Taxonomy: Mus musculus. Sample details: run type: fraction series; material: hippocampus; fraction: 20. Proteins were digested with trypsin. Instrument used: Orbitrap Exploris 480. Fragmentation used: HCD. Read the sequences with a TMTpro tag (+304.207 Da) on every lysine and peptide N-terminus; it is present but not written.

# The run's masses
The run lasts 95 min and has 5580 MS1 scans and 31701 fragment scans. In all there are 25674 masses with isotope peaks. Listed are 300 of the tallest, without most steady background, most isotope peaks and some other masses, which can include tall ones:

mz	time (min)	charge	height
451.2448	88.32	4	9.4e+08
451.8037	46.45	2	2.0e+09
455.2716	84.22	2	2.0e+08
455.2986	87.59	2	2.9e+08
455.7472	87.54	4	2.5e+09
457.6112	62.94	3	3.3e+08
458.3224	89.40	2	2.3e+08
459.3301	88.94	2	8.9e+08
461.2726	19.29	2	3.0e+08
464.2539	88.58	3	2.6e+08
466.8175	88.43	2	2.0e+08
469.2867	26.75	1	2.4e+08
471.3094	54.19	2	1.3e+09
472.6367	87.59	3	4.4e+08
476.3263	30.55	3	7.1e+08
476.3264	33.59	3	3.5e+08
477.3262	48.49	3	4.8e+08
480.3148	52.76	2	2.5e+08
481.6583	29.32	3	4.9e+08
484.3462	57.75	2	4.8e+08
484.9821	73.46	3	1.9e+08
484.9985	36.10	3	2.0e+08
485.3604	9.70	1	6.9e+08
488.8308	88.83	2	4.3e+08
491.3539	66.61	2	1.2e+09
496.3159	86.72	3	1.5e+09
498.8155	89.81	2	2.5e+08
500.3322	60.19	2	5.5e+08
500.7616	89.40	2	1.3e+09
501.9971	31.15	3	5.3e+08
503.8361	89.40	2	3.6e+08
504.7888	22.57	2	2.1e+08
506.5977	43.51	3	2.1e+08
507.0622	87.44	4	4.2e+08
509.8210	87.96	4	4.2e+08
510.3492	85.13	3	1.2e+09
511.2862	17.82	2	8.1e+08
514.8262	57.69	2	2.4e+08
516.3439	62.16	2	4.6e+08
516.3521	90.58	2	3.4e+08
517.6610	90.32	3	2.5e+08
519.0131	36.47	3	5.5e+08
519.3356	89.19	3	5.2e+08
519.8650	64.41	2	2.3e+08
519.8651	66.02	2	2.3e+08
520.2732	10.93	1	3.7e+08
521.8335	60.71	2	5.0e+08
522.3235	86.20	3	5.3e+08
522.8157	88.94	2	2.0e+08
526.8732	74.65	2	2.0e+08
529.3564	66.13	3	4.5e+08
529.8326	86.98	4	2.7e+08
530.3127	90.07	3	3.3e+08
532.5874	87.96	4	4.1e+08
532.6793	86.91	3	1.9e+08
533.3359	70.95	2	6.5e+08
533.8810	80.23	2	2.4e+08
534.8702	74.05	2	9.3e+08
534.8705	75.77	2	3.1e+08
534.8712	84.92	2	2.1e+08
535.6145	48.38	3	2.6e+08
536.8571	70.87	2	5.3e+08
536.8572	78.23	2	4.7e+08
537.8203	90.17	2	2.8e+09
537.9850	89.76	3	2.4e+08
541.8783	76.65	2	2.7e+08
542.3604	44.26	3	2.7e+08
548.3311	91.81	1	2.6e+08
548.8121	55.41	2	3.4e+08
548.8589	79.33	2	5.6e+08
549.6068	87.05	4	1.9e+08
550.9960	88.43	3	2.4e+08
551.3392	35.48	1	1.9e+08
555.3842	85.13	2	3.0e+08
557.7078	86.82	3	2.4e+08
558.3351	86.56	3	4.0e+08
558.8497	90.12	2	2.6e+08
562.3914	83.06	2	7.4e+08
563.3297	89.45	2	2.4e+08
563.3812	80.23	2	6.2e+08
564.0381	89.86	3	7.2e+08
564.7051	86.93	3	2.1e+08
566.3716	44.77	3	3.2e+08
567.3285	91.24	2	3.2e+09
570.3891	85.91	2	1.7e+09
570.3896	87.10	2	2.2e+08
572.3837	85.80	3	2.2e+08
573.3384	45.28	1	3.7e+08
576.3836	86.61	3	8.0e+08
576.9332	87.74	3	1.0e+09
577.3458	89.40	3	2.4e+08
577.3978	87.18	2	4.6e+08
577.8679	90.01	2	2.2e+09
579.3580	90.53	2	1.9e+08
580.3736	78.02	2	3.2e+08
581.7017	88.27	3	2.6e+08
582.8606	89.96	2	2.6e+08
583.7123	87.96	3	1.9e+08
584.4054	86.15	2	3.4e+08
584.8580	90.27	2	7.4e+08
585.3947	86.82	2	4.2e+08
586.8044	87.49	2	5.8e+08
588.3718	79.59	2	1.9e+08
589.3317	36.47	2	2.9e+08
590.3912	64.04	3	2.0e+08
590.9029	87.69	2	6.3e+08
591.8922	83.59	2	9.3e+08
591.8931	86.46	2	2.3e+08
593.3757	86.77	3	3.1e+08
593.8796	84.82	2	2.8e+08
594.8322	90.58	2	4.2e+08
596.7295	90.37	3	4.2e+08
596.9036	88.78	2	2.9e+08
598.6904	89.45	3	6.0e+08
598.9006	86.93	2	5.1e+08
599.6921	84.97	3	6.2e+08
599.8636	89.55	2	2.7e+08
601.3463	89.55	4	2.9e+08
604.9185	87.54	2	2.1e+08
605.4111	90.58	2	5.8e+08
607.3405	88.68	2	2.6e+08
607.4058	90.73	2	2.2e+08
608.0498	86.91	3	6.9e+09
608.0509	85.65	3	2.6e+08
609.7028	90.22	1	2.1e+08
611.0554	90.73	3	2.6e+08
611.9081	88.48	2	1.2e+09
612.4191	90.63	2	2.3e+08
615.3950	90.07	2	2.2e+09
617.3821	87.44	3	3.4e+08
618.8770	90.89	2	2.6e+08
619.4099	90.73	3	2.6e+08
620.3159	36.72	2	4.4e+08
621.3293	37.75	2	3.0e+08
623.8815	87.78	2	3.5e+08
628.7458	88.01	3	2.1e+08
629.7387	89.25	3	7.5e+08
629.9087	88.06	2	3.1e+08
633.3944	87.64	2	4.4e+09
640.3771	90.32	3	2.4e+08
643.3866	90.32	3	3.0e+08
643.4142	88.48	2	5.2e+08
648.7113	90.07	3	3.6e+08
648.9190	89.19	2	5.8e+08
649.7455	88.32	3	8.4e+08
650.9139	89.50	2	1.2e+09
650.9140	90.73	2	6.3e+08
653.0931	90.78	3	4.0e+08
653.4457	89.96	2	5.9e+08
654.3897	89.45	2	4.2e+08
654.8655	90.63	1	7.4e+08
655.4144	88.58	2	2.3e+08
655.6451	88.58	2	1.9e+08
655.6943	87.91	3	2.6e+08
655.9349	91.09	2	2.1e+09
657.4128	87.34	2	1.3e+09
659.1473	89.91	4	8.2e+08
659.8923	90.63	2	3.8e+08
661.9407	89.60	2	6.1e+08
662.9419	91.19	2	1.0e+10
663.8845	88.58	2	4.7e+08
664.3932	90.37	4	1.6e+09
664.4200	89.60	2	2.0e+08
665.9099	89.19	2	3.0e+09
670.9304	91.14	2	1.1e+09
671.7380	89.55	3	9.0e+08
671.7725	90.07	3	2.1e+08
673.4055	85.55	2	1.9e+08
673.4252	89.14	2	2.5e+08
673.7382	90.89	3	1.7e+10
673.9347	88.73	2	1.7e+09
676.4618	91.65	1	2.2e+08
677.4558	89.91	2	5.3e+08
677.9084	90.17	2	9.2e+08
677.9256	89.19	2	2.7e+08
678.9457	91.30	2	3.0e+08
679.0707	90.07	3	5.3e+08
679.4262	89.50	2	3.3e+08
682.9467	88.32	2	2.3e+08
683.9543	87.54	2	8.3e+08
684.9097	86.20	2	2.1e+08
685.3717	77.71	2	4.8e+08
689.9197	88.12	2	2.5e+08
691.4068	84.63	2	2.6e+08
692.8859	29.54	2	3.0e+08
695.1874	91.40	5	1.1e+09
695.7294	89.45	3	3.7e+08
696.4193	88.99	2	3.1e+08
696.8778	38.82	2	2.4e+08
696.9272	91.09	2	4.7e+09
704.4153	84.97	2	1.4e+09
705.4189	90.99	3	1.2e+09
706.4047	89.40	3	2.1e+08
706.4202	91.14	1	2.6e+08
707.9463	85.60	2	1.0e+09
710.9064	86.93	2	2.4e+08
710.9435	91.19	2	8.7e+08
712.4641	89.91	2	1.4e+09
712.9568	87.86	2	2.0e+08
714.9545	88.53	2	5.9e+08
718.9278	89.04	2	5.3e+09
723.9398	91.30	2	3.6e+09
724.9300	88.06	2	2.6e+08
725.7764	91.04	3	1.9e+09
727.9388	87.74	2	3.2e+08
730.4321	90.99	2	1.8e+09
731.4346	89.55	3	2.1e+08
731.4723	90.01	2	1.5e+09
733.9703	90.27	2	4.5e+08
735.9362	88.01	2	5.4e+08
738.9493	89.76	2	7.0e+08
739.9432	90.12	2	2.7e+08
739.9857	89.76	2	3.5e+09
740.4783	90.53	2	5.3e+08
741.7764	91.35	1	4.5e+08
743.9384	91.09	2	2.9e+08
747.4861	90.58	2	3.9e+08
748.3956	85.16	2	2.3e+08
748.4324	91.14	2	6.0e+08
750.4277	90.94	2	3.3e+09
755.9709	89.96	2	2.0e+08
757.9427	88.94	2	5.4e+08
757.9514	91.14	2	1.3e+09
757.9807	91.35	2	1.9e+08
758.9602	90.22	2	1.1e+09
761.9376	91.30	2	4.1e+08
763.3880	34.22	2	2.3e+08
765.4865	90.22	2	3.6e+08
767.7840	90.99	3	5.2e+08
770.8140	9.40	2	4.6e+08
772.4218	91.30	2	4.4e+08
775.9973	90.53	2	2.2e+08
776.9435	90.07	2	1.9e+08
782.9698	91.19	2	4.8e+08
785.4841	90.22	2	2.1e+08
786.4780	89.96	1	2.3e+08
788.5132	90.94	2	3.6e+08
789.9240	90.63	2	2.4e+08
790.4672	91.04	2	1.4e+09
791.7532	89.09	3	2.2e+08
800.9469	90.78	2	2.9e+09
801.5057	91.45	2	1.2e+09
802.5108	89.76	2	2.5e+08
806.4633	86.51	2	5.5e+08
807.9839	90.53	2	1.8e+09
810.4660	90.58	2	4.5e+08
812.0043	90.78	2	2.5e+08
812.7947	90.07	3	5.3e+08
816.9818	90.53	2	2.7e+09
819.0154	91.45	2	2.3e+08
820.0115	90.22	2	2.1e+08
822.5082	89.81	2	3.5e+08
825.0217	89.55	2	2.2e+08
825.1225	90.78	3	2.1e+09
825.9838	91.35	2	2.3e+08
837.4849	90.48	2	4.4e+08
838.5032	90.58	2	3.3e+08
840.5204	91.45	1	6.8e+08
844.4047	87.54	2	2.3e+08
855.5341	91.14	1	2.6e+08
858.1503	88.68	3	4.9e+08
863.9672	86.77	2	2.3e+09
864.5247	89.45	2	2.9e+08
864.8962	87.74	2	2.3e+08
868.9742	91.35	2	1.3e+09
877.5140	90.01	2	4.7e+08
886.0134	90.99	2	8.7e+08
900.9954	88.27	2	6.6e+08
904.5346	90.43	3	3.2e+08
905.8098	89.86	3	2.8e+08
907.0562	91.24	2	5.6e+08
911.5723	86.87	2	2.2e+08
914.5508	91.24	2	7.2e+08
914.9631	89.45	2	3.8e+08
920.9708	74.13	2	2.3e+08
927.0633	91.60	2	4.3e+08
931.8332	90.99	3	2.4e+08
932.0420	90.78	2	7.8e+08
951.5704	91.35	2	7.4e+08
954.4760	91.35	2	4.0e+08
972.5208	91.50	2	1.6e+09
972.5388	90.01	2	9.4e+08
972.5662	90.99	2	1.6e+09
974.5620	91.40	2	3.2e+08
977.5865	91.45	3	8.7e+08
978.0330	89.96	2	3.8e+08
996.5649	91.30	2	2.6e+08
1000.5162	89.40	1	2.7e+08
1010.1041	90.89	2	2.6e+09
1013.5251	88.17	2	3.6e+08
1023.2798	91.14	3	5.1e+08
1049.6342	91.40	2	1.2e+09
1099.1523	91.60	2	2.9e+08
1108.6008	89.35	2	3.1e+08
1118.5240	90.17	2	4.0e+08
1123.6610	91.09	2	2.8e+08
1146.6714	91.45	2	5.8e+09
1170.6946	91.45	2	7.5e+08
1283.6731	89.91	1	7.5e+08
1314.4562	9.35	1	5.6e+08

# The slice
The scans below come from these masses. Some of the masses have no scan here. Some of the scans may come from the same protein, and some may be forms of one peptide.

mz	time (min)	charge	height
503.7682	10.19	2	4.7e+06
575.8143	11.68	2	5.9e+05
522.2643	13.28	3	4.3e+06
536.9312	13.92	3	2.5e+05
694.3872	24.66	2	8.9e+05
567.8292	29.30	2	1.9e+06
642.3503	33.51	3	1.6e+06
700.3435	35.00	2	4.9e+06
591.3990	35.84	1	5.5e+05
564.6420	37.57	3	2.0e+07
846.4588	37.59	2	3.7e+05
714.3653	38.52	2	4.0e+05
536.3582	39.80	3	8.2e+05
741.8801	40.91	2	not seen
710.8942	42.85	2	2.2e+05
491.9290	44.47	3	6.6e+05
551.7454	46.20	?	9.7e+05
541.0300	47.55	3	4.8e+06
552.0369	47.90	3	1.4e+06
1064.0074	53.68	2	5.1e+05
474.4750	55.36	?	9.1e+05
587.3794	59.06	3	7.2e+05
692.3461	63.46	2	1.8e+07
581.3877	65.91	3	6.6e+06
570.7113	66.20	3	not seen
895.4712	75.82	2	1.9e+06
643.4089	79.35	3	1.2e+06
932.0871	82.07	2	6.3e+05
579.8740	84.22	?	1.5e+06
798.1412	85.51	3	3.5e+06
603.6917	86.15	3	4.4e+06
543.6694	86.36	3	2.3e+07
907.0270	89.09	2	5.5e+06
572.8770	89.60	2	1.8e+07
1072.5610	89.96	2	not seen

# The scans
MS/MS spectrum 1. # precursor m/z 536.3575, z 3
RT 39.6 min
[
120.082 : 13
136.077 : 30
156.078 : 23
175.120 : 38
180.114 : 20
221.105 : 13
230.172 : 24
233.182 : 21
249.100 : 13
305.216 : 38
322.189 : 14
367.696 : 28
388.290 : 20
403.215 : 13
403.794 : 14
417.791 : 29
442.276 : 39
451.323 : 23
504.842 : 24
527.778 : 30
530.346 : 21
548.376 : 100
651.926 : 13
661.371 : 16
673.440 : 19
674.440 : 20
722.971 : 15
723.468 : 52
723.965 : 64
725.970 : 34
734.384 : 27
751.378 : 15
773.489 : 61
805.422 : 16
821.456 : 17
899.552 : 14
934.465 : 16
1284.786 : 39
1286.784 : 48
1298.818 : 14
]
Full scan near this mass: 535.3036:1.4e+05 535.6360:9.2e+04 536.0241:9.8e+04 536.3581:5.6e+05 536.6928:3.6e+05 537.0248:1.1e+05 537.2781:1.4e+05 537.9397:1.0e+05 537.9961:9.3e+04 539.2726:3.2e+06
Ranking:
1. KPPAGPK	0.80
2. something else	0.20
Protein: ELL-associated factor 1 (Eaf1, Q9D4C5) (or a close relative), if the peptide is right
What each peak is: 548.376: y2 | 773.489: y5 | 305.216: tag ion | 417.791: b2 2+ | 451.323: y1 | 530.346: b5 2+

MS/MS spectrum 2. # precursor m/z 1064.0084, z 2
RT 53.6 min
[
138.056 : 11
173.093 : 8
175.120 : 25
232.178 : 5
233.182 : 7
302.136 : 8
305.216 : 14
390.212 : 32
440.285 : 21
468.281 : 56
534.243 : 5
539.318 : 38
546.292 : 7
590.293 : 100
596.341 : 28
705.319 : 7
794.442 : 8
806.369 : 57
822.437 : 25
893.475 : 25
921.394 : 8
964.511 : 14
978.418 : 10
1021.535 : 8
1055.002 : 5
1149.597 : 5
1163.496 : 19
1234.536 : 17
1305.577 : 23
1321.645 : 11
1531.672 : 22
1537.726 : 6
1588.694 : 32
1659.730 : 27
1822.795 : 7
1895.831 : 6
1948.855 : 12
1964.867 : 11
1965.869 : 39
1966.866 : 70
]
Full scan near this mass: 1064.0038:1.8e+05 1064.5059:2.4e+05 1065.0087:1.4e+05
Ranking:
1. YAGPEAAGQGDTDAEAGSR	0.99
Protein: ATP-dependent RNA helicase DDX51 (Ddx51, Q6P9R1)
What each peak is: 590.293: y6 | 806.369: y8 | 468.281: b1 | 539.318: b2 | 390.212: y4 | 1588.694: y17 | 596.341: b3 | 1659.730: y18 | 893.475: b6 | 822.437: b5 | 175.120: y1 | 1305.577: y14 | 1531.672: y16 | 440.285: a1 | 1163.496: y12 | 1234.536: y13 | 305.216: tag ion | 964.511: b7 | 1321.645: b11 | 978.418: y10 | 921.394: y9 | 1021.535: b8 | 794.442: a5 | 705.319: y7 | 1537.726: b13 | 1149.597: b9 | 1055.002: parent-H2O 2+

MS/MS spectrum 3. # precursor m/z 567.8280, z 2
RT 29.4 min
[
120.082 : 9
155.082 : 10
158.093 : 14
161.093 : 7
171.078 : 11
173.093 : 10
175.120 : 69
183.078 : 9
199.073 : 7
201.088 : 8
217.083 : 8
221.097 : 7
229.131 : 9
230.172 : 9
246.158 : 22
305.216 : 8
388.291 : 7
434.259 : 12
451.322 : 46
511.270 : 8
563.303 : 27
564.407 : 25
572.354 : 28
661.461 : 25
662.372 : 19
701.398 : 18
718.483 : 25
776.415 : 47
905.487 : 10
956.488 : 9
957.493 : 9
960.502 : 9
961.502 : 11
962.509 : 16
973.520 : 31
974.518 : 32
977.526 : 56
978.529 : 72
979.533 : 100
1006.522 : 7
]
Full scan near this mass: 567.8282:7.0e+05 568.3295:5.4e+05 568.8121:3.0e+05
Ranking:
1. EEVNIAR	0.99
Protein: Neuronal-specific septin-3 (Septin3, Q9Z1S5)
What each peak is: 175.120: y1 | 776.415: b4 | 572.354: y5 | 563.303: b2 | 246.158: y2 | 662.372: b3 | 701.398: y6 | 158.093: y1-NH3 | 434.259: b1 | 229.131: y2-NH3 | 305.216: tag ion

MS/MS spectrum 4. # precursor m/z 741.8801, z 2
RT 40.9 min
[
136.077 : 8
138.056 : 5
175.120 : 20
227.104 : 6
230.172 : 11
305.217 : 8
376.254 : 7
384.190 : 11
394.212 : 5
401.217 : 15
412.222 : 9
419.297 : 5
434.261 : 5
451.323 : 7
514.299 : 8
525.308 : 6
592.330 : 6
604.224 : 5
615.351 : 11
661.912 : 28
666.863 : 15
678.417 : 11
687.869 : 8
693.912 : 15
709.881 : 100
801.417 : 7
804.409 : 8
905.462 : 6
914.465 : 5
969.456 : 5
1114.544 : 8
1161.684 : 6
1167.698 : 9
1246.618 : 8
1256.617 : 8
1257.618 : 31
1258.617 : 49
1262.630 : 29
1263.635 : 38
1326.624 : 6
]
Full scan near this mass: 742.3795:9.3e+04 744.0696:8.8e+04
Ranking:
1. AESM[Oxidation]ETLPER	0.90
Protein: Voltage-gated delayed rectifier potassium channel KCNH1 (Kcnh1, Q60603)
What each peak is: 709.881: parent-CH4SO 2+ | 175.120: y1 | 401.217: y3 | 384.190: y3-NH3 | 615.351: y5 | 514.299: y4 | 305.217: tag ion | 804.409: b5-CH4SO | 376.254: b1 | 905.462: b6-CH4SO | 592.330: b3 | 914.465: y8-CH4SO | 969.456: b6

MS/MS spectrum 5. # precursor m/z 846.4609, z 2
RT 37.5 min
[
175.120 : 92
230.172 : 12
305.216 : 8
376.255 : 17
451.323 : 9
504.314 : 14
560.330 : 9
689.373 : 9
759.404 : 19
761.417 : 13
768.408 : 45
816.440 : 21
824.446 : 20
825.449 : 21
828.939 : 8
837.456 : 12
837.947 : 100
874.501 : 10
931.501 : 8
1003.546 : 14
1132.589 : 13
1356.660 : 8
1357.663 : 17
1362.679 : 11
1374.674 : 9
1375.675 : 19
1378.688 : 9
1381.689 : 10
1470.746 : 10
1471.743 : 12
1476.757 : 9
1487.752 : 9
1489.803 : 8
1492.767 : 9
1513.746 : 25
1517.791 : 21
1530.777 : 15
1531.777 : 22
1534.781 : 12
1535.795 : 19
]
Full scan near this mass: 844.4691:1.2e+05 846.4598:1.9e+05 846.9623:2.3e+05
Ranking:
1. AQQELEEQTRR	0.99
Protein: Moesin (Msn, P26041)
What each peak is: 837.947: parent-NH3 2+ | 175.120: y1 | 1517.791: b10 | 759.404: b10 2+ | 376.255: b1 | 1003.546: b6 | 504.314: b2 | 1132.589: b7 | 761.417: b4 | 837.456: parent-H2O 2+ | 874.501: b5 | 689.373: y5 | 560.330: y4 | 1489.803: a10 | 931.501: y7 | 305.216: tag ion

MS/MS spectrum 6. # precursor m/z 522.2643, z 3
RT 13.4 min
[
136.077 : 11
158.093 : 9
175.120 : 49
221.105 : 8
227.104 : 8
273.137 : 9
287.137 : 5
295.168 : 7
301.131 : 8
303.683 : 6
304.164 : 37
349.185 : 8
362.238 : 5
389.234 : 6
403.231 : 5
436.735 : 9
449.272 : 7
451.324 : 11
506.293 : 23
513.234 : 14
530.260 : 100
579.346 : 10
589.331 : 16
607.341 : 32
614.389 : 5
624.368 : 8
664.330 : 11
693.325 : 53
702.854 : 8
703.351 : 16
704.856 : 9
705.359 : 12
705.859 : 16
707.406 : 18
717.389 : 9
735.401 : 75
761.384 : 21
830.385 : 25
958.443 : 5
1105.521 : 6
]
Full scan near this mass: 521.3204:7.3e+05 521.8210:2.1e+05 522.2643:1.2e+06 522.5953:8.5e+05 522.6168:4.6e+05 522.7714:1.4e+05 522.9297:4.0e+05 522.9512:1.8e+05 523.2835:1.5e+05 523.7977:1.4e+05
Ranking:
1. GSGTQHYPEER	0.99
Protein: SAFB-like transcription modulator (Sltm, Q8CH25)
What each peak is: 530.260: y4 | 735.401: b5 | 693.325: y5 | 175.120: y1 | 304.164: y2 | 607.341: b4 | 830.385: y6 | 506.293: b3 | 707.406: a5 | 589.331: b4-H2O | 513.234: y4-NH3 | 136.077: imm. Y | 579.346: a4 | 158.093: y1-NH3 | 273.137: internal HY-CO | 717.389: b5-H2O | 436.735: b6 2+ | 301.131: internal HY | 227.104: internal PE | 449.272: b2 | 362.238: b1 | 287.137: y2-NH3 | 958.443: y7
Probable co-eluting peptide: RASGEPSVESSR/3 at m/z 522.62, with 349.185: y3 | 664.330: y6 | 761.384: y7 | 1105.521: y11

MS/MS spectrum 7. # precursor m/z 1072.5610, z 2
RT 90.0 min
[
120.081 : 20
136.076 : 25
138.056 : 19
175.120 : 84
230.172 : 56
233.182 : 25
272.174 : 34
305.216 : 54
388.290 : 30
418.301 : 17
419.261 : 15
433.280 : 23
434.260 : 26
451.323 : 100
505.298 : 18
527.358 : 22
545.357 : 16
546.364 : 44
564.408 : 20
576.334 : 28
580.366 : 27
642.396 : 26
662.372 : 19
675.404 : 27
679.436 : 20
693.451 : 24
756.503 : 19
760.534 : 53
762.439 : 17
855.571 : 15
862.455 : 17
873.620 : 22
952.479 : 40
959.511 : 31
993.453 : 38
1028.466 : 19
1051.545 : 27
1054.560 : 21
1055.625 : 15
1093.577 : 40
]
Ranking:
1. NQEEFVPDSDDIK	0.99
Protein: Inverted formin-2 (Inf2, Q0GNC1)
What each peak is: 451.323: y1 | 305.216: tag ion | 1093.577: y7 | 952.479: b5 | 1051.545: b6 | 564.408: y2 | 679.436: y3 | 120.081: imm. F | 419.261: b1

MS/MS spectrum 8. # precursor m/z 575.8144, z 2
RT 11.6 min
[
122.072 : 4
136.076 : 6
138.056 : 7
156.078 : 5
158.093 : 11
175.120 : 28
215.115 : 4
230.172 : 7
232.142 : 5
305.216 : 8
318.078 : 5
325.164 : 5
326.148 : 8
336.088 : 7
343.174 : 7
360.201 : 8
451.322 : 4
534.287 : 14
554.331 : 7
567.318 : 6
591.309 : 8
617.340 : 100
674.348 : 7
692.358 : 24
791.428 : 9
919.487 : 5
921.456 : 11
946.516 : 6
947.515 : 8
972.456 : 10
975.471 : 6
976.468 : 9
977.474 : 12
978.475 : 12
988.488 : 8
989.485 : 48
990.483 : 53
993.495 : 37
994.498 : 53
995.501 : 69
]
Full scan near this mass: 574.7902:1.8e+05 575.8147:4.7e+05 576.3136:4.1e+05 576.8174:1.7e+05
Ranking:
1. NDGTVQGR	0.99
Protein: Dynactin subunit 1 (Dctn1, O08788)
What each peak is: 617.340: y6 | 175.120: y1 | 692.358: b4 | 534.287: b2 | 158.093: y1-NH3 | 791.428: b5 | 591.309: b3 | 360.201: y3 | 305.216: tag ion | 343.174: y3-NH3 | 674.348: b4-H2O | 919.487: b6 | 232.142: y2 | 215.115: y2-NH3

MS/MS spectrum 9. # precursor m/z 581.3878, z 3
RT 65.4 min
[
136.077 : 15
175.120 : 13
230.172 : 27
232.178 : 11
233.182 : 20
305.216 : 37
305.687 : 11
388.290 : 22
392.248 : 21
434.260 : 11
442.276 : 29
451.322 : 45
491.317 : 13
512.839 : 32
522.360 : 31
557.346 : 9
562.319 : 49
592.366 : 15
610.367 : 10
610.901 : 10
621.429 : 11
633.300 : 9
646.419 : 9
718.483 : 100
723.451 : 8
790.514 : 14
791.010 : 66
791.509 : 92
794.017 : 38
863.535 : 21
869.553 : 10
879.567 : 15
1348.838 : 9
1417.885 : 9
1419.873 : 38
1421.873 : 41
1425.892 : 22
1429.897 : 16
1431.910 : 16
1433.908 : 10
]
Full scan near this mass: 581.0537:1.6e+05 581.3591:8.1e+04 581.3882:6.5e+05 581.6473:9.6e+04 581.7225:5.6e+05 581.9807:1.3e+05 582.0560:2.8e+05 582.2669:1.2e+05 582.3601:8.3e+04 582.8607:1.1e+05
Ranking:
1. SVTKPVAK	0.99
Protein: Junctophilin-1 (Jph1, Q9ET80)
What each peak is: 718.483: y4 | 451.322: y1 | 305.216: tag ion | 512.839: b4 2+ | 522.360: y2 | 392.248: b1 | 592.366: b3 | 491.317: b2 | 621.429: y3 | 610.901: b6 2+ | 646.419: b7 2+

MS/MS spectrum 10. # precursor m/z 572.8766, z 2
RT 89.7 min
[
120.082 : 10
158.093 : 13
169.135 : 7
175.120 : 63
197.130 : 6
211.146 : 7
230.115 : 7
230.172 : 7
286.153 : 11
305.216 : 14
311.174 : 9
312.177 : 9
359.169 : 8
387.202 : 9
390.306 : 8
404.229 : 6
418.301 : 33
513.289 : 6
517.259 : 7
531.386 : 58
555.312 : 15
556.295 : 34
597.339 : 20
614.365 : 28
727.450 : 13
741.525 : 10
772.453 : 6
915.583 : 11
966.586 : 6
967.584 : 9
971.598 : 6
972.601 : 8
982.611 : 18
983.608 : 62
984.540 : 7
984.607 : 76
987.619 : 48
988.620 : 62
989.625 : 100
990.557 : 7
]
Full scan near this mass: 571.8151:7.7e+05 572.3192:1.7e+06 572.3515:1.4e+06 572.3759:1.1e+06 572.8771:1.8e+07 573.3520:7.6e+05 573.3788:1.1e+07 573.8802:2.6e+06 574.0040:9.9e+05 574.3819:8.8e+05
Ranking:
1. LLPLTQR	0.45
2. ILPITQR	0.45
I/L variants: identical fragment masses.
Protein: Adhesion G-protein coupled receptor F1 (Adgrf1, Q8VEC3) (or a close relative)
What each peak is, taking the likeliest candidate: 175.120: y1 | 531.386: b2 | 418.301: b1 | 614.365: y5 | 597.339: y5-NH3 | 305.216: tag ion | 727.450: y6 | 158.093: y1-NH3 | 286.153: y2-NH3 | 741.525: b4 | 387.202: y3-NH3 | 390.306: a1 | 404.229: y3

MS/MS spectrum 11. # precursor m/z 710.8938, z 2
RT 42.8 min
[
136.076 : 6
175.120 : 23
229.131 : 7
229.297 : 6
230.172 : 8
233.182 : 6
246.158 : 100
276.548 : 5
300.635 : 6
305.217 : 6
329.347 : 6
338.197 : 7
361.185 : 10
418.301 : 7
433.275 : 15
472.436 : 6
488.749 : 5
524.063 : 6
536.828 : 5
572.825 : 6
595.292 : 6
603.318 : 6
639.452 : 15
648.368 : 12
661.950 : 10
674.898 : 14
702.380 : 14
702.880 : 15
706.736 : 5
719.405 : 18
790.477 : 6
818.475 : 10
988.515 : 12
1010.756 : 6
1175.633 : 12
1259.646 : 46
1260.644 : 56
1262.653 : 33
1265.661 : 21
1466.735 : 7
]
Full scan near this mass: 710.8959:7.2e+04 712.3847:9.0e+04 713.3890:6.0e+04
Ranking:
1. QSQAVIEDAR	0.99
Protein: Ras GTPase-activating-like protein IQGAP2 (Iqgap2, Q3UQ44)
What each peak is: 246.158: y2 | 175.120: y1 | 719.405: b4 | 433.275: b1 | 702.380: y6 | 1175.633: b8 | 648.368: b3 | 988.515: y9 | 818.475: b5 | 361.185: y3 | 229.131: y2-NH3 | 790.477: a5 | 305.217: tag ion | 603.318: y5

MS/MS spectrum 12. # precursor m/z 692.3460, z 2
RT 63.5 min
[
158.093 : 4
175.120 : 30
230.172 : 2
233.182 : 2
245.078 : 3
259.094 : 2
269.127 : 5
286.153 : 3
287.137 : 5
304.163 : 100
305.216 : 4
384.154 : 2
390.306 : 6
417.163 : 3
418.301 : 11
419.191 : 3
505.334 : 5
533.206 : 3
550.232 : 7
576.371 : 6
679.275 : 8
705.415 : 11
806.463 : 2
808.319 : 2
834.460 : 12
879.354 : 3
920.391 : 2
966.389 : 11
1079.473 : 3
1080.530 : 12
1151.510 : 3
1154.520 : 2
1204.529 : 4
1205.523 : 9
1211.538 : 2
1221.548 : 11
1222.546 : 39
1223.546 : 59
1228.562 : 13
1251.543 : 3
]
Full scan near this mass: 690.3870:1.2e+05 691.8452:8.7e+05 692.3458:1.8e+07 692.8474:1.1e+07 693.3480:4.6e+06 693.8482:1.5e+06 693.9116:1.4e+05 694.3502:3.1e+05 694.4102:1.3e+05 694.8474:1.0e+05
Ranking:
1. LSAEEMDER	0.99
Protein: Ras GTPase-activating-like protein IQGAP2 (Iqgap2, Q3UQ44)
What each peak is: 304.163: y2 | 175.120: y1 | 1080.530: b7 | 834.460: b5 | 705.415: b4 | 418.301: b1 | 966.389: y8 | 679.275: y5 | 550.232: y4 | 390.306: a1 | 576.371: b3 | 287.137: y2-NH3 | 505.334: b2 | 305.216: tag ion | 158.093: y1-NH3 | 879.354: y7 | 245.078: internal DE | 419.191: y3 | 286.153: y2-H2O | 417.163: internal SAEE | 533.206: y4-NH3 | 808.319: y6 | 806.463: a5 | 259.094: internal EE

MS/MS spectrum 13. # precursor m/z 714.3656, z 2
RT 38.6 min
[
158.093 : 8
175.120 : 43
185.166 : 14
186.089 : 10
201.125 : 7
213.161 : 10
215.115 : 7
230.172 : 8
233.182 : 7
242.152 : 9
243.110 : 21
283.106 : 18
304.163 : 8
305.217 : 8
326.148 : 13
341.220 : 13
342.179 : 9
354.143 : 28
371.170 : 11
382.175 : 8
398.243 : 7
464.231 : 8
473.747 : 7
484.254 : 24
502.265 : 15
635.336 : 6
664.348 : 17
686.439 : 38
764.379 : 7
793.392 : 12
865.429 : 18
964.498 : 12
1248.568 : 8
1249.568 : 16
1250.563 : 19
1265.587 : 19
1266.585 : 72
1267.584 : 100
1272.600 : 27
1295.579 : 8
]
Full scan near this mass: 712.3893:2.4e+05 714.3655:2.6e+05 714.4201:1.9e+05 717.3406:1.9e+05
Ranking:
1. SNEETVMSAR	0.99
Protein: Nuclear speckle splicing regulatory protein 1 (Nsrp1, Q5NCR9)
What each peak is: 175.120: y1 | 865.429: b5 | 664.348: y6 | 793.392: y7 | 964.498: b6 | 158.093: y1-NH3 | 305.217: tag ion | 464.231: y4 | 764.379: b4 | 635.336: b3

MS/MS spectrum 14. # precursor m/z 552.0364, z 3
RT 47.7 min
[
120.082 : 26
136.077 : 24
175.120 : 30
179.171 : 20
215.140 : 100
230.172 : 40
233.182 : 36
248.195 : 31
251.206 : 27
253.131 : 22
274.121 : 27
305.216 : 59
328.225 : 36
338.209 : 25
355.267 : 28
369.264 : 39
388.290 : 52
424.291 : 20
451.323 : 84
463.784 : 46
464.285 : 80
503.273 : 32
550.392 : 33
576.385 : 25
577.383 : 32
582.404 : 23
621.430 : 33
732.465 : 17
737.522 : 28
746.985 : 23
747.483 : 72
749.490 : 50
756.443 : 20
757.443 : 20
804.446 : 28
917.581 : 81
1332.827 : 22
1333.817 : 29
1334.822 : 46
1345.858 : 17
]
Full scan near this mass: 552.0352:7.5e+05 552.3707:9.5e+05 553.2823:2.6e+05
Ranking:
1. KPAQAVK	0.98
Protein: Protein transport protein Sec16A (Sec16a, E9QAT4)
What each peak is: 451.323: y1 | 917.581: y6 | 305.216: tag ion | 749.490: y4 | 369.264: b1 2+ | 621.430: y3 | 550.392: y2 | 737.522: b1 | 732.465: y4-NH3

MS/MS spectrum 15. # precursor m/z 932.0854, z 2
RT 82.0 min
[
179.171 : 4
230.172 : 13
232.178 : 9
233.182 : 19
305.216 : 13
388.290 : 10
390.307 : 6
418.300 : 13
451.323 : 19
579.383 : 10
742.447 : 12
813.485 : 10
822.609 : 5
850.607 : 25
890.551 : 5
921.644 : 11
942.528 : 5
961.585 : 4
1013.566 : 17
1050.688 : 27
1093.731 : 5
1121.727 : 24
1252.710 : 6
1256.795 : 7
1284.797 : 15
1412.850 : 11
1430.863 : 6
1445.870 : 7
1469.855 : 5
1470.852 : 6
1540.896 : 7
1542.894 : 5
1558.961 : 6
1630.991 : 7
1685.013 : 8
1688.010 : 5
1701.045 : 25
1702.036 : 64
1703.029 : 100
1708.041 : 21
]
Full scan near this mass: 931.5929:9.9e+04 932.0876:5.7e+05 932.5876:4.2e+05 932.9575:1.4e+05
Ranking:
1. LKAEAYQK	0.99
Protein: Flotillin-2 (Flot2, Q60634)
What each peak is: 1050.688: b4 | 850.607: b2 | 1121.727: b5 | 451.323: y1 | 1013.566: y6 | 1284.797: b6 | 305.216: tag ion | 418.300: b1 | 742.447: y3 | 921.644: b3 | 1412.850: b7 | 813.485: y4 | 579.383: y2 | 1256.795: a6 | 1445.870: y7 | 390.307: a1 | 942.528: y5 | 1093.731: a5 | 822.609: a2

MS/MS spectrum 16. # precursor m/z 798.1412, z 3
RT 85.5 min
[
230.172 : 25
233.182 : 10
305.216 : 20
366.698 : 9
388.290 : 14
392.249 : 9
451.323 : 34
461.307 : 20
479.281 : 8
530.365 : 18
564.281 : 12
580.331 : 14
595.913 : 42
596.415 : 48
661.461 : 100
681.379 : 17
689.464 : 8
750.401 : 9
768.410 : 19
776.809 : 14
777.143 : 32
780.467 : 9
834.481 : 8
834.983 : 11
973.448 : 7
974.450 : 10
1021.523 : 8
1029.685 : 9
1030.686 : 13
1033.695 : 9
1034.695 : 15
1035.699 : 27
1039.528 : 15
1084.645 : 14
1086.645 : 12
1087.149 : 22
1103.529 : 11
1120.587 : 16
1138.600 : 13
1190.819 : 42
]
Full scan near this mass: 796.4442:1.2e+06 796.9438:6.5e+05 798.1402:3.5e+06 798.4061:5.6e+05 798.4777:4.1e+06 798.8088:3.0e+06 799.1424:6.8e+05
Ranking:
1. SSTTSM[Oxidation]TSVPKPLK	0.99
Protein: 26S proteasome non-ATPase regulatory subunit 2 (Psmd2, Q8VDM4)
What each peak is: 661.461: y3 | 596.415: y5 2+ isotope | 595.913: y5 2+ | 1190.819: y5 | 451.323: y1 | 777.143: parent-CH4SO 3+ isotope | 305.216: tag ion | 768.410: b5 | 530.365: internal PK | 681.379: b4 | 1039.528: b8-CH4SO | 580.331: b3 | 776.809: parent-CH4SO 3+ | 1138.600: b9-CH4SO | 1103.529: b8 | 750.401: b5-H2O | 392.249: b1 | 479.281: b2

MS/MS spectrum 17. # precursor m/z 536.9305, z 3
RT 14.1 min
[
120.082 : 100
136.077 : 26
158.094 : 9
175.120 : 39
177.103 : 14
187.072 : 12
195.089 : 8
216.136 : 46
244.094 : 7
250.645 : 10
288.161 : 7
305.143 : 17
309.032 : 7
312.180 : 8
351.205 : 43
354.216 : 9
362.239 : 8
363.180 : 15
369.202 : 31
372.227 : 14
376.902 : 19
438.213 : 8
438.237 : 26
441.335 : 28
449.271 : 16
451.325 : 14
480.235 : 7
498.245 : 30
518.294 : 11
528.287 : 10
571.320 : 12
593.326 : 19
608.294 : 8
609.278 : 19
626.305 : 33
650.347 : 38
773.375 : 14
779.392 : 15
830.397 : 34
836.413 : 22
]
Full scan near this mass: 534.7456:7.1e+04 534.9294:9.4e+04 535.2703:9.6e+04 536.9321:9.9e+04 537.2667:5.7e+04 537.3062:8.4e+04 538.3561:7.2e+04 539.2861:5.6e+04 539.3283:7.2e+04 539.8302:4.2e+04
Ranking:
1. GSSGGEGFQEGHR	0.99
Protein: Uncharacterized protein (A0ABJ3HKK3)
What each peak is: 120.082: imm. F | 175.120: y1 | 650.347: b5 | 830.397: y7 | 626.305: y5 | 369.202: y3 | 498.245: y4 | 836.413: b7 | 609.278: y5-NH3 | 593.326: b4 | 305.143: y5-NH3 2+ | 449.271: b2 | 779.392: b6 | 773.375: y6 | 187.072: internal GE | 518.294: b3-H2O | 158.094: y1-NH3 | 362.239: b1 | 312.180: y2 | 195.089: internal GH | 608.294: y5-H2O | 244.094: internal GGE | 480.235: y4-H2O

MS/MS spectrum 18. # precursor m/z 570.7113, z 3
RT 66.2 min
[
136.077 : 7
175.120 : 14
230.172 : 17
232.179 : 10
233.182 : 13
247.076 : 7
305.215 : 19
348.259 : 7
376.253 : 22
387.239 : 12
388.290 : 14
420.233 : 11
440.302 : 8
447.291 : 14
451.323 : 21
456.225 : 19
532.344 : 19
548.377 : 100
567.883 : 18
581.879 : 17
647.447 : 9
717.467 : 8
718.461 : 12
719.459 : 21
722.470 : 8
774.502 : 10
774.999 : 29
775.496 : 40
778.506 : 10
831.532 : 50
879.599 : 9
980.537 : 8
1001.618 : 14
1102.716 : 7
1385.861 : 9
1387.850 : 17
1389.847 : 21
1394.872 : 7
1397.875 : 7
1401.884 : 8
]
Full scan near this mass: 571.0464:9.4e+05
Ranking:
1. AAKPSVPK	0.99
Protein: H1.10 linker histone (H1f10, A0A991ENW0)
What each peak is: 548.377: y2 | 831.532: y5 | 376.253: b1 | 451.323: y1 | 305.215: tag ion | 532.344: b5 2+ | 581.879: b6 2+ | 447.291: b2 | 647.447: y3 | 879.599: b3 | 440.302: b3 2+ | 348.259: a1

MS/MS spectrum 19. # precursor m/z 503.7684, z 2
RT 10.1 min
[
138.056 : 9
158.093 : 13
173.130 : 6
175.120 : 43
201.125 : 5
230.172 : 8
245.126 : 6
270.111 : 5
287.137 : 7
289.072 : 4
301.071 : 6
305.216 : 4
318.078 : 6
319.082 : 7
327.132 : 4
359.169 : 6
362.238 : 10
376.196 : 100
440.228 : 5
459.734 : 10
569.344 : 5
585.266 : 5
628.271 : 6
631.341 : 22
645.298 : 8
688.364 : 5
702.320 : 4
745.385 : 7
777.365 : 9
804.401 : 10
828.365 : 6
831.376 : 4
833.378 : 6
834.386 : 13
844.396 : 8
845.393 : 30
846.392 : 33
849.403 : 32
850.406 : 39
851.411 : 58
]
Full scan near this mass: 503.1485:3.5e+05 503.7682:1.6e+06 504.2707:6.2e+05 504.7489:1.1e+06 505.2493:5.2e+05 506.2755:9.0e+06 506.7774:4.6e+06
Ranking:
1. GPGDGGSR	0.98
Protein: Eukaryotic translation initiation factor 4B (Eif4b, Q8BGD9)
What each peak is: 376.196: y4 | 175.120: y1 | 631.341: b4 | 158.093: y1-NH3 | 362.238: b1 | 645.298: y7 | 745.385: b6 | 245.126: y2-NH3 | 628.271: y7-NH3 | 359.169: y4-NH3 | 688.364: b5 | 270.111: internal PGD | 305.216: tag ion | 327.132: internal PGDG

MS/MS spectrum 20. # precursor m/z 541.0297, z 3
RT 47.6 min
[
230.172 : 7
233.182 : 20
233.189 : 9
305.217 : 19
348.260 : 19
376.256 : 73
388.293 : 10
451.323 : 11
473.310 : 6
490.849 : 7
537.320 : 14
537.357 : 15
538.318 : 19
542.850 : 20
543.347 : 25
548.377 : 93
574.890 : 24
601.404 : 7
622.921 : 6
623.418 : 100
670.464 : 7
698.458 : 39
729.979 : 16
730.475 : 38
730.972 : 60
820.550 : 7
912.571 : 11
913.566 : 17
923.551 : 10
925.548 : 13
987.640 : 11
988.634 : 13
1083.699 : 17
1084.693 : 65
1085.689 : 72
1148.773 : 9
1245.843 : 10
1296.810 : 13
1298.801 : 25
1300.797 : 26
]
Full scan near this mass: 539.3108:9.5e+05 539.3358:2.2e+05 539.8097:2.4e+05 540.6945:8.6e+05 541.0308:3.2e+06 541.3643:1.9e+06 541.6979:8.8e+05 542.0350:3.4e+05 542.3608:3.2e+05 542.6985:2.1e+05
Ranking:
1. APPAKPK	0.99
Protein: Myelin-associated oligodendrocyte basic protein (Mobp, Q9D2P8)
What each peak is: 623.418: y6 2+ | 548.377: y2 | 376.256: b1 | 698.458: internal PPAK | 574.890: y5 2+ | 348.260: a1 | 305.217: tag ion | 537.357: b5 2+ | 451.323: y1 | 1245.843: y6 | 1148.773: y5 | 601.404: internal PAK | 490.849: y3 2+ | 473.310: b2

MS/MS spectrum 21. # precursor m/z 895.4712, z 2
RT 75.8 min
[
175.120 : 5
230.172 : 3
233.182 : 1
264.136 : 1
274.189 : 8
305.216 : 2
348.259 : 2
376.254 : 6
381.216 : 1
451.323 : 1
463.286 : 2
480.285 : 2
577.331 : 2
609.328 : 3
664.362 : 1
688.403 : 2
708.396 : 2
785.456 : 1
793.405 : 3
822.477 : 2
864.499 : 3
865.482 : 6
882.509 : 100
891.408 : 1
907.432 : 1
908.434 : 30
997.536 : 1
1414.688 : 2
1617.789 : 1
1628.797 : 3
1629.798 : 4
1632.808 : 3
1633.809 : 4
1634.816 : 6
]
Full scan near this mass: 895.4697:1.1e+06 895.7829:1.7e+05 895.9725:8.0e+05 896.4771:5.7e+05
Ranking:
1. ASNSEDPPSVVEVR	0.99
Protein: Dipeptidyl peptidase 2 (Dpp7, Q9ET22)
What each peak is: 882.509: y8 | 908.434: b6 | 274.189: y2 | 865.482: y8-NH3 | 376.254: b1 | 175.120: y1 | 864.499: y8-H2O | 609.328: internal PPSVVE | 793.405: b5 | 348.259: a1 | 480.285: internal PPSVV | 577.331: b3 | 305.216: tag ion | 463.286: b2 | 688.403: y6 | 1414.688: y13 | 664.362: b4 | 381.216: internal PPSV | 891.408: b6-NH3 | 997.536: y9 | 785.456: y7

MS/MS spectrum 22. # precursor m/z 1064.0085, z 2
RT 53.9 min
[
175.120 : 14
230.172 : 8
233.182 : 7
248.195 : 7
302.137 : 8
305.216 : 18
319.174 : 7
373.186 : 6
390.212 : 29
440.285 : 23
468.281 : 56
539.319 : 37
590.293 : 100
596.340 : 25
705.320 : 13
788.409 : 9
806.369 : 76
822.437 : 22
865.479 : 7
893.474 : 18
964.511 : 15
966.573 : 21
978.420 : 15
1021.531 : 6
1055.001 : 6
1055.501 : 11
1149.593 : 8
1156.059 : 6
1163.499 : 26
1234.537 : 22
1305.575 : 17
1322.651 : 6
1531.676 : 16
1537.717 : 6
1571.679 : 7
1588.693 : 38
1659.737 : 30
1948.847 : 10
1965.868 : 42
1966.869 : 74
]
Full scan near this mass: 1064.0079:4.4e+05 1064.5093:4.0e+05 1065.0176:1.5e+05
Same precursor as scan 2 and at about the same time. Shared peaks include that scan's y8, y10, y12, y13, y14, y16, y17 and y18.
Ranking:
1. YAGPEAAGQGDTDAEAGSR	0.99
Protein: ATP-dependent RNA helicase DDX51 (Ddx51, Q6P9R1)
What each peak is: 590.293: y6 | 806.369: y8 | 468.281: b1 | 1588.693: y17 | 539.319: b2 | 1659.737: y18 | 390.212: y4 | 1163.499: y12 | 596.340: b3 | 440.285: a1 | 822.437: b5 | 1234.537: y13 | 305.216: tag ion | 893.474: b6 | 1305.575: y14 | 1531.676: y16 | 964.511: b7 | 978.420: y10 | 175.120: y1 | 705.320: y7 | 1055.501: parent-NH3 2+ | 1149.593: b9 | 319.174: y3 | 865.479: a6 | 1571.679: y17-NH3 | 1021.531: b8 | 373.186: y4-NH3 | 1537.717: b13 | 1055.001: parent-H2O 2+

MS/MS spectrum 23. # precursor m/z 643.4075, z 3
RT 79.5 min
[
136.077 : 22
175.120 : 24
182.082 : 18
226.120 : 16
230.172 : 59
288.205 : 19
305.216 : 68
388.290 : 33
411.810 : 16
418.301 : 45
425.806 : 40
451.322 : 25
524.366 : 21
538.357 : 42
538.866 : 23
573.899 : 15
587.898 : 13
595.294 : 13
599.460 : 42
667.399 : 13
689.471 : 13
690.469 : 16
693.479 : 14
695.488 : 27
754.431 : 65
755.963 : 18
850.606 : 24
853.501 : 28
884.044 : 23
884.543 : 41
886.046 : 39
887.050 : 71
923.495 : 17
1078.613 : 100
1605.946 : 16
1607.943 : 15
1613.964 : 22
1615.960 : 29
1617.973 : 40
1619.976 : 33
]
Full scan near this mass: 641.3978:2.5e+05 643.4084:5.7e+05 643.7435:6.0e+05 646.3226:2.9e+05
Ranking:
1. LKPQVSESK	0.99
Protein: Acyl-coenzyme A thioesterase 8 (Acot8, P58137)
What each peak is: 1078.613: y7 | 305.216: tag ion | 754.431: y4 | 418.301: b1 | 538.357: y2 | 425.806: b2 2+ | 853.501: y5 | 451.322: y1 | 850.606: b2 | 755.963: y8 2+ | 587.898: b5 2+ | 667.399: y3

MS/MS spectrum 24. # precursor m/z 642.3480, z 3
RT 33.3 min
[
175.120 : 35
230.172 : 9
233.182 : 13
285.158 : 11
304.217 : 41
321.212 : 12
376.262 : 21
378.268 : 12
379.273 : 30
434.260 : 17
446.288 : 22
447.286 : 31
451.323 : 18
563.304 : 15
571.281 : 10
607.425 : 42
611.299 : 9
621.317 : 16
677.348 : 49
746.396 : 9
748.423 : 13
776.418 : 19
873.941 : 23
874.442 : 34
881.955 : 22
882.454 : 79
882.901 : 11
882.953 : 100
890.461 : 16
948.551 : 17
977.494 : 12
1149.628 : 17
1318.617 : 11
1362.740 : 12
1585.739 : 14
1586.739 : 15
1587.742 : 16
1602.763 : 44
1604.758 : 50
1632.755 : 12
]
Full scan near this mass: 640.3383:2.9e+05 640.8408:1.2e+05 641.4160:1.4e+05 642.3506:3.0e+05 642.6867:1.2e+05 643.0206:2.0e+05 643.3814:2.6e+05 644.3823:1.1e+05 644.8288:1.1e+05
Ranking:
1. EENVNSPEDKR	0.99
Protein: Transcriptional regulator ATRX (Atrx, Q61687)
What each peak is: 677.348: b3 | 607.425: y2 | 304.217: y2 2+ | 175.120: y1 | 776.418: b4 | 948.551: y5 | 434.260: b1 | 1149.628: y7 | 890.461: b5 | 563.304: b2 | 748.423: a4 | 977.494: b6 | 1362.740: y9 | 1318.617: b9 | 746.396: y10 2+

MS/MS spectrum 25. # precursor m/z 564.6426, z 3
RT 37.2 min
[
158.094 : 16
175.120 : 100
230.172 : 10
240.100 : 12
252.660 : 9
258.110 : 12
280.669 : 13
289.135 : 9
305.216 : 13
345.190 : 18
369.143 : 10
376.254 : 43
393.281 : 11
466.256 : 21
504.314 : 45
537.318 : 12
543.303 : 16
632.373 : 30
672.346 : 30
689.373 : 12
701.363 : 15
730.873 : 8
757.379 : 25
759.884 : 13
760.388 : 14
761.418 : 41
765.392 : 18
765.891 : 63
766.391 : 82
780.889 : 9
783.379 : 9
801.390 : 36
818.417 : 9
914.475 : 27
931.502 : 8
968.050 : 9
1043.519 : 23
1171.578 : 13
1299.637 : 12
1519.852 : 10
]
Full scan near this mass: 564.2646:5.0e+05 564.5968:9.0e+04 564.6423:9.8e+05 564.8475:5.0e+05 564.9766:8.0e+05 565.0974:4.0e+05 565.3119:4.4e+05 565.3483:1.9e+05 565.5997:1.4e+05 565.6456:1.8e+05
Same neutral mass as scan 5, in a different charge state and at about the same time. Shared peaks include scan 5's b1, b2, b4, y1, y5 and y7.
Ranking:
1. AQQELEEQTRR	0.99
Protein: Moesin (Msn, P26041)
What each peak is: 175.120: y1 | 504.314: b2 | 376.254: b1 | 761.418: b4 | 801.390: y6-NH3 | 632.373: b3 | 672.346: y5-NH3 | 914.475: y7-NH3 | 1043.519: y8-NH3 | 466.256: y7 2+ | 345.190: y5 2+ | 543.303: y4-NH3 | 158.094: y1-NH3 | 305.216: tag ion | 280.669: y4 2+ | 1171.578: y9-NH3 | 689.373: y5 | 1299.637: y10-NH3 | 258.110: internal QE | 240.100: internal QE-H2O | 818.417: y6 | 931.502: y7

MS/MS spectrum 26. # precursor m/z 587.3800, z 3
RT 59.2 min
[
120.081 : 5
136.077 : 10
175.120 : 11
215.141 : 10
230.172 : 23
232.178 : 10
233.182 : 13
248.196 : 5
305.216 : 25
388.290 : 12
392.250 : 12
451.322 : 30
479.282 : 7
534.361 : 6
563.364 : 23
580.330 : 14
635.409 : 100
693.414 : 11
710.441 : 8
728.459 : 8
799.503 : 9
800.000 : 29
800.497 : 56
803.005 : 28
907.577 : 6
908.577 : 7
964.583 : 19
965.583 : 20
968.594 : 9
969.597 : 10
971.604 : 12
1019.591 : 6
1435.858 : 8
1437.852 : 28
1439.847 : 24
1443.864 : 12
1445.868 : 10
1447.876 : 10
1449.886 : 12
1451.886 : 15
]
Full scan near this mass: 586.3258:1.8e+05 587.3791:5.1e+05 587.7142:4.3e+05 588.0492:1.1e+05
Ranking:
1. SSTLKPSK	0.99
Protein: TRAF3-interacting protein 1 (Traf3ip1, Q149C2)
What each peak is: 635.409: y3 | 451.322: y1 | 305.216: tag ion | 563.364: b5 2+ | 580.330: b3 | 392.250: b1 | 693.414: b4 | 479.282: b2 | 534.361: y4 2+

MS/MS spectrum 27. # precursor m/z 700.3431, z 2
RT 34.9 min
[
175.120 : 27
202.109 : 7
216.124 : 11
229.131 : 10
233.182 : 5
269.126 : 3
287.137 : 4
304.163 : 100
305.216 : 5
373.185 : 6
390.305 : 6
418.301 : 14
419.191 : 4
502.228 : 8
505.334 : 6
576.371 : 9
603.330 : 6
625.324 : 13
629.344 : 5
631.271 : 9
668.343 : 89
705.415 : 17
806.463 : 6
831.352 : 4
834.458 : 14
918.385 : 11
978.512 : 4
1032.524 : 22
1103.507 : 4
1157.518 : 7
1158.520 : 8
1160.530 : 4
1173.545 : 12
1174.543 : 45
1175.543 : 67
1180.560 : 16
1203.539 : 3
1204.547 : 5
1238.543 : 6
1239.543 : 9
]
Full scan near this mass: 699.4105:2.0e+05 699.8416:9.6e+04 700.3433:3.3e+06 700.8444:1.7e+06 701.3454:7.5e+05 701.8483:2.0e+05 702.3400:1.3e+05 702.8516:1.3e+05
Relative to scan 12, this peptide measures about 15.99 Da heavier. The peaks in common include scan 12's b1, b2, b3, b4, b5, y1, y2 and y3.
Ranking:
1. LSAEEM[Oxidation]DER	0.99
Protein: Ras GTPase-activating-like protein IQGAP2 (Iqgap2, Q3UQ44)
What each peak is: 304.163: y2 | 668.343: parent-CH4SO 2+ | 175.120: y1 | 1032.524: b7-CH4SO | 705.415: b4 | 834.458: b5 | 418.301: b1 | 918.385: y8-CH4SO | 631.271: y5-CH4SO | 576.371: b3 | 502.228: y4-CH4SO | 806.463: a5 | 390.305: a1 | 505.334: b2 | 305.216: tag ion | 287.137: y2-NH3 | 419.191: y3 | 831.352: y7-CH4SO

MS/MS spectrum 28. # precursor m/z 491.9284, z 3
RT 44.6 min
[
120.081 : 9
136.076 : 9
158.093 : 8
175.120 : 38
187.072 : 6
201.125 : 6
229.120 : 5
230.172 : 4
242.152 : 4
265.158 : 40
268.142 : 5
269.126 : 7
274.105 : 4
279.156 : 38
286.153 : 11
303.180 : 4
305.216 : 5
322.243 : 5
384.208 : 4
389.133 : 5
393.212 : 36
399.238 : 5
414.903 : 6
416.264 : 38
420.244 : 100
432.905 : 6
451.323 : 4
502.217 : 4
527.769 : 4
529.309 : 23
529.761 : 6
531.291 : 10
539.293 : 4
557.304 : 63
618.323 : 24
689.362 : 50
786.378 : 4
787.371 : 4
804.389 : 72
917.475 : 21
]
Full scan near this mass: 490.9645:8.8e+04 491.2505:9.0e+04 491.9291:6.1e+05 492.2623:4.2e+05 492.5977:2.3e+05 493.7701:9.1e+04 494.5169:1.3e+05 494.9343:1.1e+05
Ranking:
1. DHLDASDLQR	0.99
Protein: Isoform 2 of 1-phosphatidylinositol 4,5-bisphosphate phosphodiesterase eta-2 (Plch2, A2AP18-2) (or a close relative)
What each peak is: 420.244: b1 | 804.389: y7 | 557.304: b2 | 689.362: y6 | 416.264: y3 | 279.156: b2 2+ | 175.120: y1 | 393.212: b4 2+ | 618.323: y5 | 529.309: a2 | 917.475: y8 | 286.153: y2-NH3 | 531.291: y4 | 158.093: y1-NH3 | 201.125: internal LD-CO | 187.072: internal DA | 529.761: b7 2+ | 229.120: internal LD | 305.216: tag ion | 399.238: y3-NH3 | 389.133: internal DASD | 539.293: b2-H2O | 786.378: y7-H2O | 242.152: internal LQ | 787.371: y7-NH3 | 303.180: y2 | 384.208: b4-H2O 2+ | 527.769: y9 2+ | 274.105: internal DAS

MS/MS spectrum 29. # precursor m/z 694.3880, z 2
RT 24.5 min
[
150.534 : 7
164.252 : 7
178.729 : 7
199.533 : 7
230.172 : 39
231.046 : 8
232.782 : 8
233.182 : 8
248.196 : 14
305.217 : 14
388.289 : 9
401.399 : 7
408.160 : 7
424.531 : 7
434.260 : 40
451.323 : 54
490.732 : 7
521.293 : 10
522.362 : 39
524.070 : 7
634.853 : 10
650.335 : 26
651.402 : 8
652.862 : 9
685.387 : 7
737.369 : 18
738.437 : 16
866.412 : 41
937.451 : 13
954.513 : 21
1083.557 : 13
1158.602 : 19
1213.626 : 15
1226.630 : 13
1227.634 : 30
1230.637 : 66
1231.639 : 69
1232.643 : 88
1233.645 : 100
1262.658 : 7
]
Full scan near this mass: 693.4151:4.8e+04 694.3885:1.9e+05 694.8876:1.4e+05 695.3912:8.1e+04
Ranking:
1. ESESEAK	0.99
Protein: SWI/SNF-related matrix-associated actin-dependent regulator of chromatin subfamily A member 2 (Smarca2, Q6DIC0) (or a close relative)
What each peak is: 451.323: y1 | 866.412: b5 | 434.260: b1 | 522.362: y2 | 650.335: b3 | 954.513: y6 | 737.369: b4 | 738.437: y4 | 305.217: tag ion | 937.451: b6 | 521.293: b2 | 651.402: y3 | 685.387: parent-H2O 2+

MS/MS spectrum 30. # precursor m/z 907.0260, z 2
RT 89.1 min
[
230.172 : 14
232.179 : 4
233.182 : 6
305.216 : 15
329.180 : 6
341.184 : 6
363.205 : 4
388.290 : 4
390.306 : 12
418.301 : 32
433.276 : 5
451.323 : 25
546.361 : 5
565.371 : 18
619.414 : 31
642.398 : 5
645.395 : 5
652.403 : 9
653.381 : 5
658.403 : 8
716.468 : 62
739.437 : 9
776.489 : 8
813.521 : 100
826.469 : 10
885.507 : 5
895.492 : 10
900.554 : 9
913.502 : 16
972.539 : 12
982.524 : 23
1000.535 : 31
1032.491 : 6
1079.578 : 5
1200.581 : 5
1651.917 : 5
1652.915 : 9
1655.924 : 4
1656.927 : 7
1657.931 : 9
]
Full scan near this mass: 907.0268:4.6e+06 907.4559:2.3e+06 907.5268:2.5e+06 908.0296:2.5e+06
Ranking:
1. LFSSSSSPPPAK	0.99
Protein: C-Jun-amino-terminal kinase-interacting protein 3 (Mapk8ip3, Q9ESN9)
What each peak is: 813.521: y5 | 716.468: y4 | 418.301: b1 | 619.414: y3 | 1000.535: b7 | 451.323: y1 | 982.524: b7-H2O | 565.371: b2 | 913.502: b6 | 305.216: tag ion | 972.539: a7 | 390.306: a1 | 826.469: b5 | 895.492: b6-H2O | 900.554: y6 | 652.403: b3 | 739.437: b4 | 885.507: a6 | 1079.578: b8-H2O | 363.205: internal PPPA

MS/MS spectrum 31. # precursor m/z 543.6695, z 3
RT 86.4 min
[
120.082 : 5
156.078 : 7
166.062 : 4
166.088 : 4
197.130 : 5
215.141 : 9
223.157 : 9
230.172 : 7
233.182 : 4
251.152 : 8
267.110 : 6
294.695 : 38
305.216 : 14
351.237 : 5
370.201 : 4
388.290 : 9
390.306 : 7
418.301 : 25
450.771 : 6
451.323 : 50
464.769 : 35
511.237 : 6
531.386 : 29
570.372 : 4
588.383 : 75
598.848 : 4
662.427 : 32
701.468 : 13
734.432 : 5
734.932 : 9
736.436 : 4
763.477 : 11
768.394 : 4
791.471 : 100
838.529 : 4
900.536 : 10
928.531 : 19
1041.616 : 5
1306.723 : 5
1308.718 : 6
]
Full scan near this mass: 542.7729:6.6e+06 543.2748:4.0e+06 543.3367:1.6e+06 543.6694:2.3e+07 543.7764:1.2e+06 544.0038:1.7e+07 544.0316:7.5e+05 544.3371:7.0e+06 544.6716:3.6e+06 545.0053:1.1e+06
Ranking:
1. ILMEHIHK	0.99
Protein: Large ribosomal subunit protein eL19 (Rpl19, P84099)
What each peak is: 791.471: b4 | 588.383: y2 | 451.323: y1 | 294.695: y2 2+ | 464.769: b5 2+ | 662.427: b3 | 531.386: b2 | 418.301: b1 | 928.531: b5 | 305.216: tag ion | 701.468: y3 | 763.477: a4 | 900.536: a5 | 223.157: internal HI-CO | 251.152: internal HI | 390.306: a1 | 511.237: internal LMEH | 267.110: internal EH | 351.237: y3 2+ | 1041.616: b6 | 570.372: y2-H2O | 838.529: y4

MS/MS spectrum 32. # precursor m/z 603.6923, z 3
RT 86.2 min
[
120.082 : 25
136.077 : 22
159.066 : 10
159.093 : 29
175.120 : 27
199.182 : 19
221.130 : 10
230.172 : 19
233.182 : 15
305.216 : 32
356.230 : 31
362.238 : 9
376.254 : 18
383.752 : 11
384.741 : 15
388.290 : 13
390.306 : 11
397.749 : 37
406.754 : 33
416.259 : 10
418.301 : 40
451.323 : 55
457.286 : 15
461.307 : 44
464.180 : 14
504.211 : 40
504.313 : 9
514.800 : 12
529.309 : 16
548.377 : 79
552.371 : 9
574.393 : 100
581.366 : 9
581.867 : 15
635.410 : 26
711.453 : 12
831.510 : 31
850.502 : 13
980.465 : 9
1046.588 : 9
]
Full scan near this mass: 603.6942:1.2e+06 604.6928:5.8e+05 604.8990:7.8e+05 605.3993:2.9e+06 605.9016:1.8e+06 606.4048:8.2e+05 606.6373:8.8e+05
Ranking:
1. GVLHTFSQSPK	0.99
Protein: Transcriptional repressor p66 alpha (Gatad2a, Q8CHY6)
What each peak is: 574.393: b3 | 548.377: y2 | 451.323: y1 | 461.307: b2 | 397.749: b5-H2O 2+ | 406.754: b5 2+ | 305.216: tag ion | 356.230: b4 2+ | 635.410: y3 | 120.082: imm. F | 850.502: y5 | 514.800: b7-H2O 2+ | 711.453: b4 | 362.238: b1

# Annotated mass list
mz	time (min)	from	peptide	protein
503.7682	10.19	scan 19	GPGDGGSR	Eif4b
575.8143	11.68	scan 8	NDGTVQGR	Dctn1
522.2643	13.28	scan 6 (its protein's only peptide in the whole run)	GSGTQHYPEER	Sltm (rests on one peptide)
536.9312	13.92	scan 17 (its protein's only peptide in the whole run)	GSSGGEGFQEGHR	Uncharacterized protein (A0ABJ3HKK3) (rests on one peptide)
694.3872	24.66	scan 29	ESESEAK	Smarca2 (or a close relative)
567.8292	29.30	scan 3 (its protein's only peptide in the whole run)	EEVNIAR	Septin3 (rests on one peptide)
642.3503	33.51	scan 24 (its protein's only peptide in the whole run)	EENVNSPEDKR	Atrx (rests on one peptide)
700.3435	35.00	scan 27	LSAEEM[Oxidation]DER	Iqgap2
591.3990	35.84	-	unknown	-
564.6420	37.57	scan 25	AQQELEEQTRR	Msn
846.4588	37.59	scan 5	AQQELEEQTRR	Msn
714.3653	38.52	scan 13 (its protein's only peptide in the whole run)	SNEETVMSAR	Nsrp1 (rests on one peptide)
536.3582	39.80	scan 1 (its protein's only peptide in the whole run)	KPPAGPK (uncertain)	Eaf1 (or a close relative), if the peptide is right (rests on one peptide)
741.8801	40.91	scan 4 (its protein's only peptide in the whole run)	AESM[Oxidation]ETLPER	Kcnh1 (rests on one peptide)
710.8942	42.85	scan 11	QSQAVIEDAR	Iqgap2
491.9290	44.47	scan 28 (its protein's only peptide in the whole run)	DHLDASDLQR	Plch2 (or a close relative) (rests on one peptide)
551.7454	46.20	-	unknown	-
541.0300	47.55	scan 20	APPAKPK	Mobp
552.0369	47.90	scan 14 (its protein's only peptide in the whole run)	KPAQAVK	Sec16a (rests on one peptide)
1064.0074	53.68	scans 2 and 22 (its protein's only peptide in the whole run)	YAGPEAAGQGDTDAEAGSR	Ddx51 (rests on one peptide)
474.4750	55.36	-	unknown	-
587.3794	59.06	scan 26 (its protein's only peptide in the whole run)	SSTLKPSK	Traf3ip1 (rests on one peptide)
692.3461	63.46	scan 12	LSAEEMDER	Iqgap2
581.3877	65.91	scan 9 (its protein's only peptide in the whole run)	SVTKPVAK	Jph1 (rests on one peptide)
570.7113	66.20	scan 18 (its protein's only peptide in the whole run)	AAKPSVPK	H1f10 (rests on one peptide)
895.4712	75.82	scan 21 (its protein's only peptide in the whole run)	ASNSEDPPSVVEVR	Dpp7 (rests on one peptide)
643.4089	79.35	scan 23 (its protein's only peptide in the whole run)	LKPQVSESK	Acot8 (rests on one peptide)
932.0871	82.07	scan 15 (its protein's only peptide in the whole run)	LKAEAYQK	Flot2 (rests on one peptide)
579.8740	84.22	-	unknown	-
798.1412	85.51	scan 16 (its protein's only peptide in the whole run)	SSTTSM[Oxidation]TSVPKPLK	Psmd2 (rests on one peptide)
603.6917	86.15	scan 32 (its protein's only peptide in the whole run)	GVLHTFSQSPK	Gatad2a (rests on one peptide)
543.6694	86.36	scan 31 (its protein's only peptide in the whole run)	ILMEHIHK	Rpl19 (rests on one peptide)
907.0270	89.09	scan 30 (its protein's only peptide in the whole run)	LFSSSSSPPPAK	Mapk8ip3 (rests on one peptide)
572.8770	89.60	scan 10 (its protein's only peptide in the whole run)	LLPLTQR (I or L uncertain)	Adgrf1 (or a close relative) (rests on one peptide)
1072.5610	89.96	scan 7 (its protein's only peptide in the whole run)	NQEEFVPDSDDIK	Inf2 (rests on one peptide)

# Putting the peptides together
- Scans 11, 12 and 27: 2 peptides of Ras GTPase-activating-like protein IQGAP2 (Iqgap2, Q3UQ44). These scans cover residues 23-31 and 1355-1364 of its 1575 residues.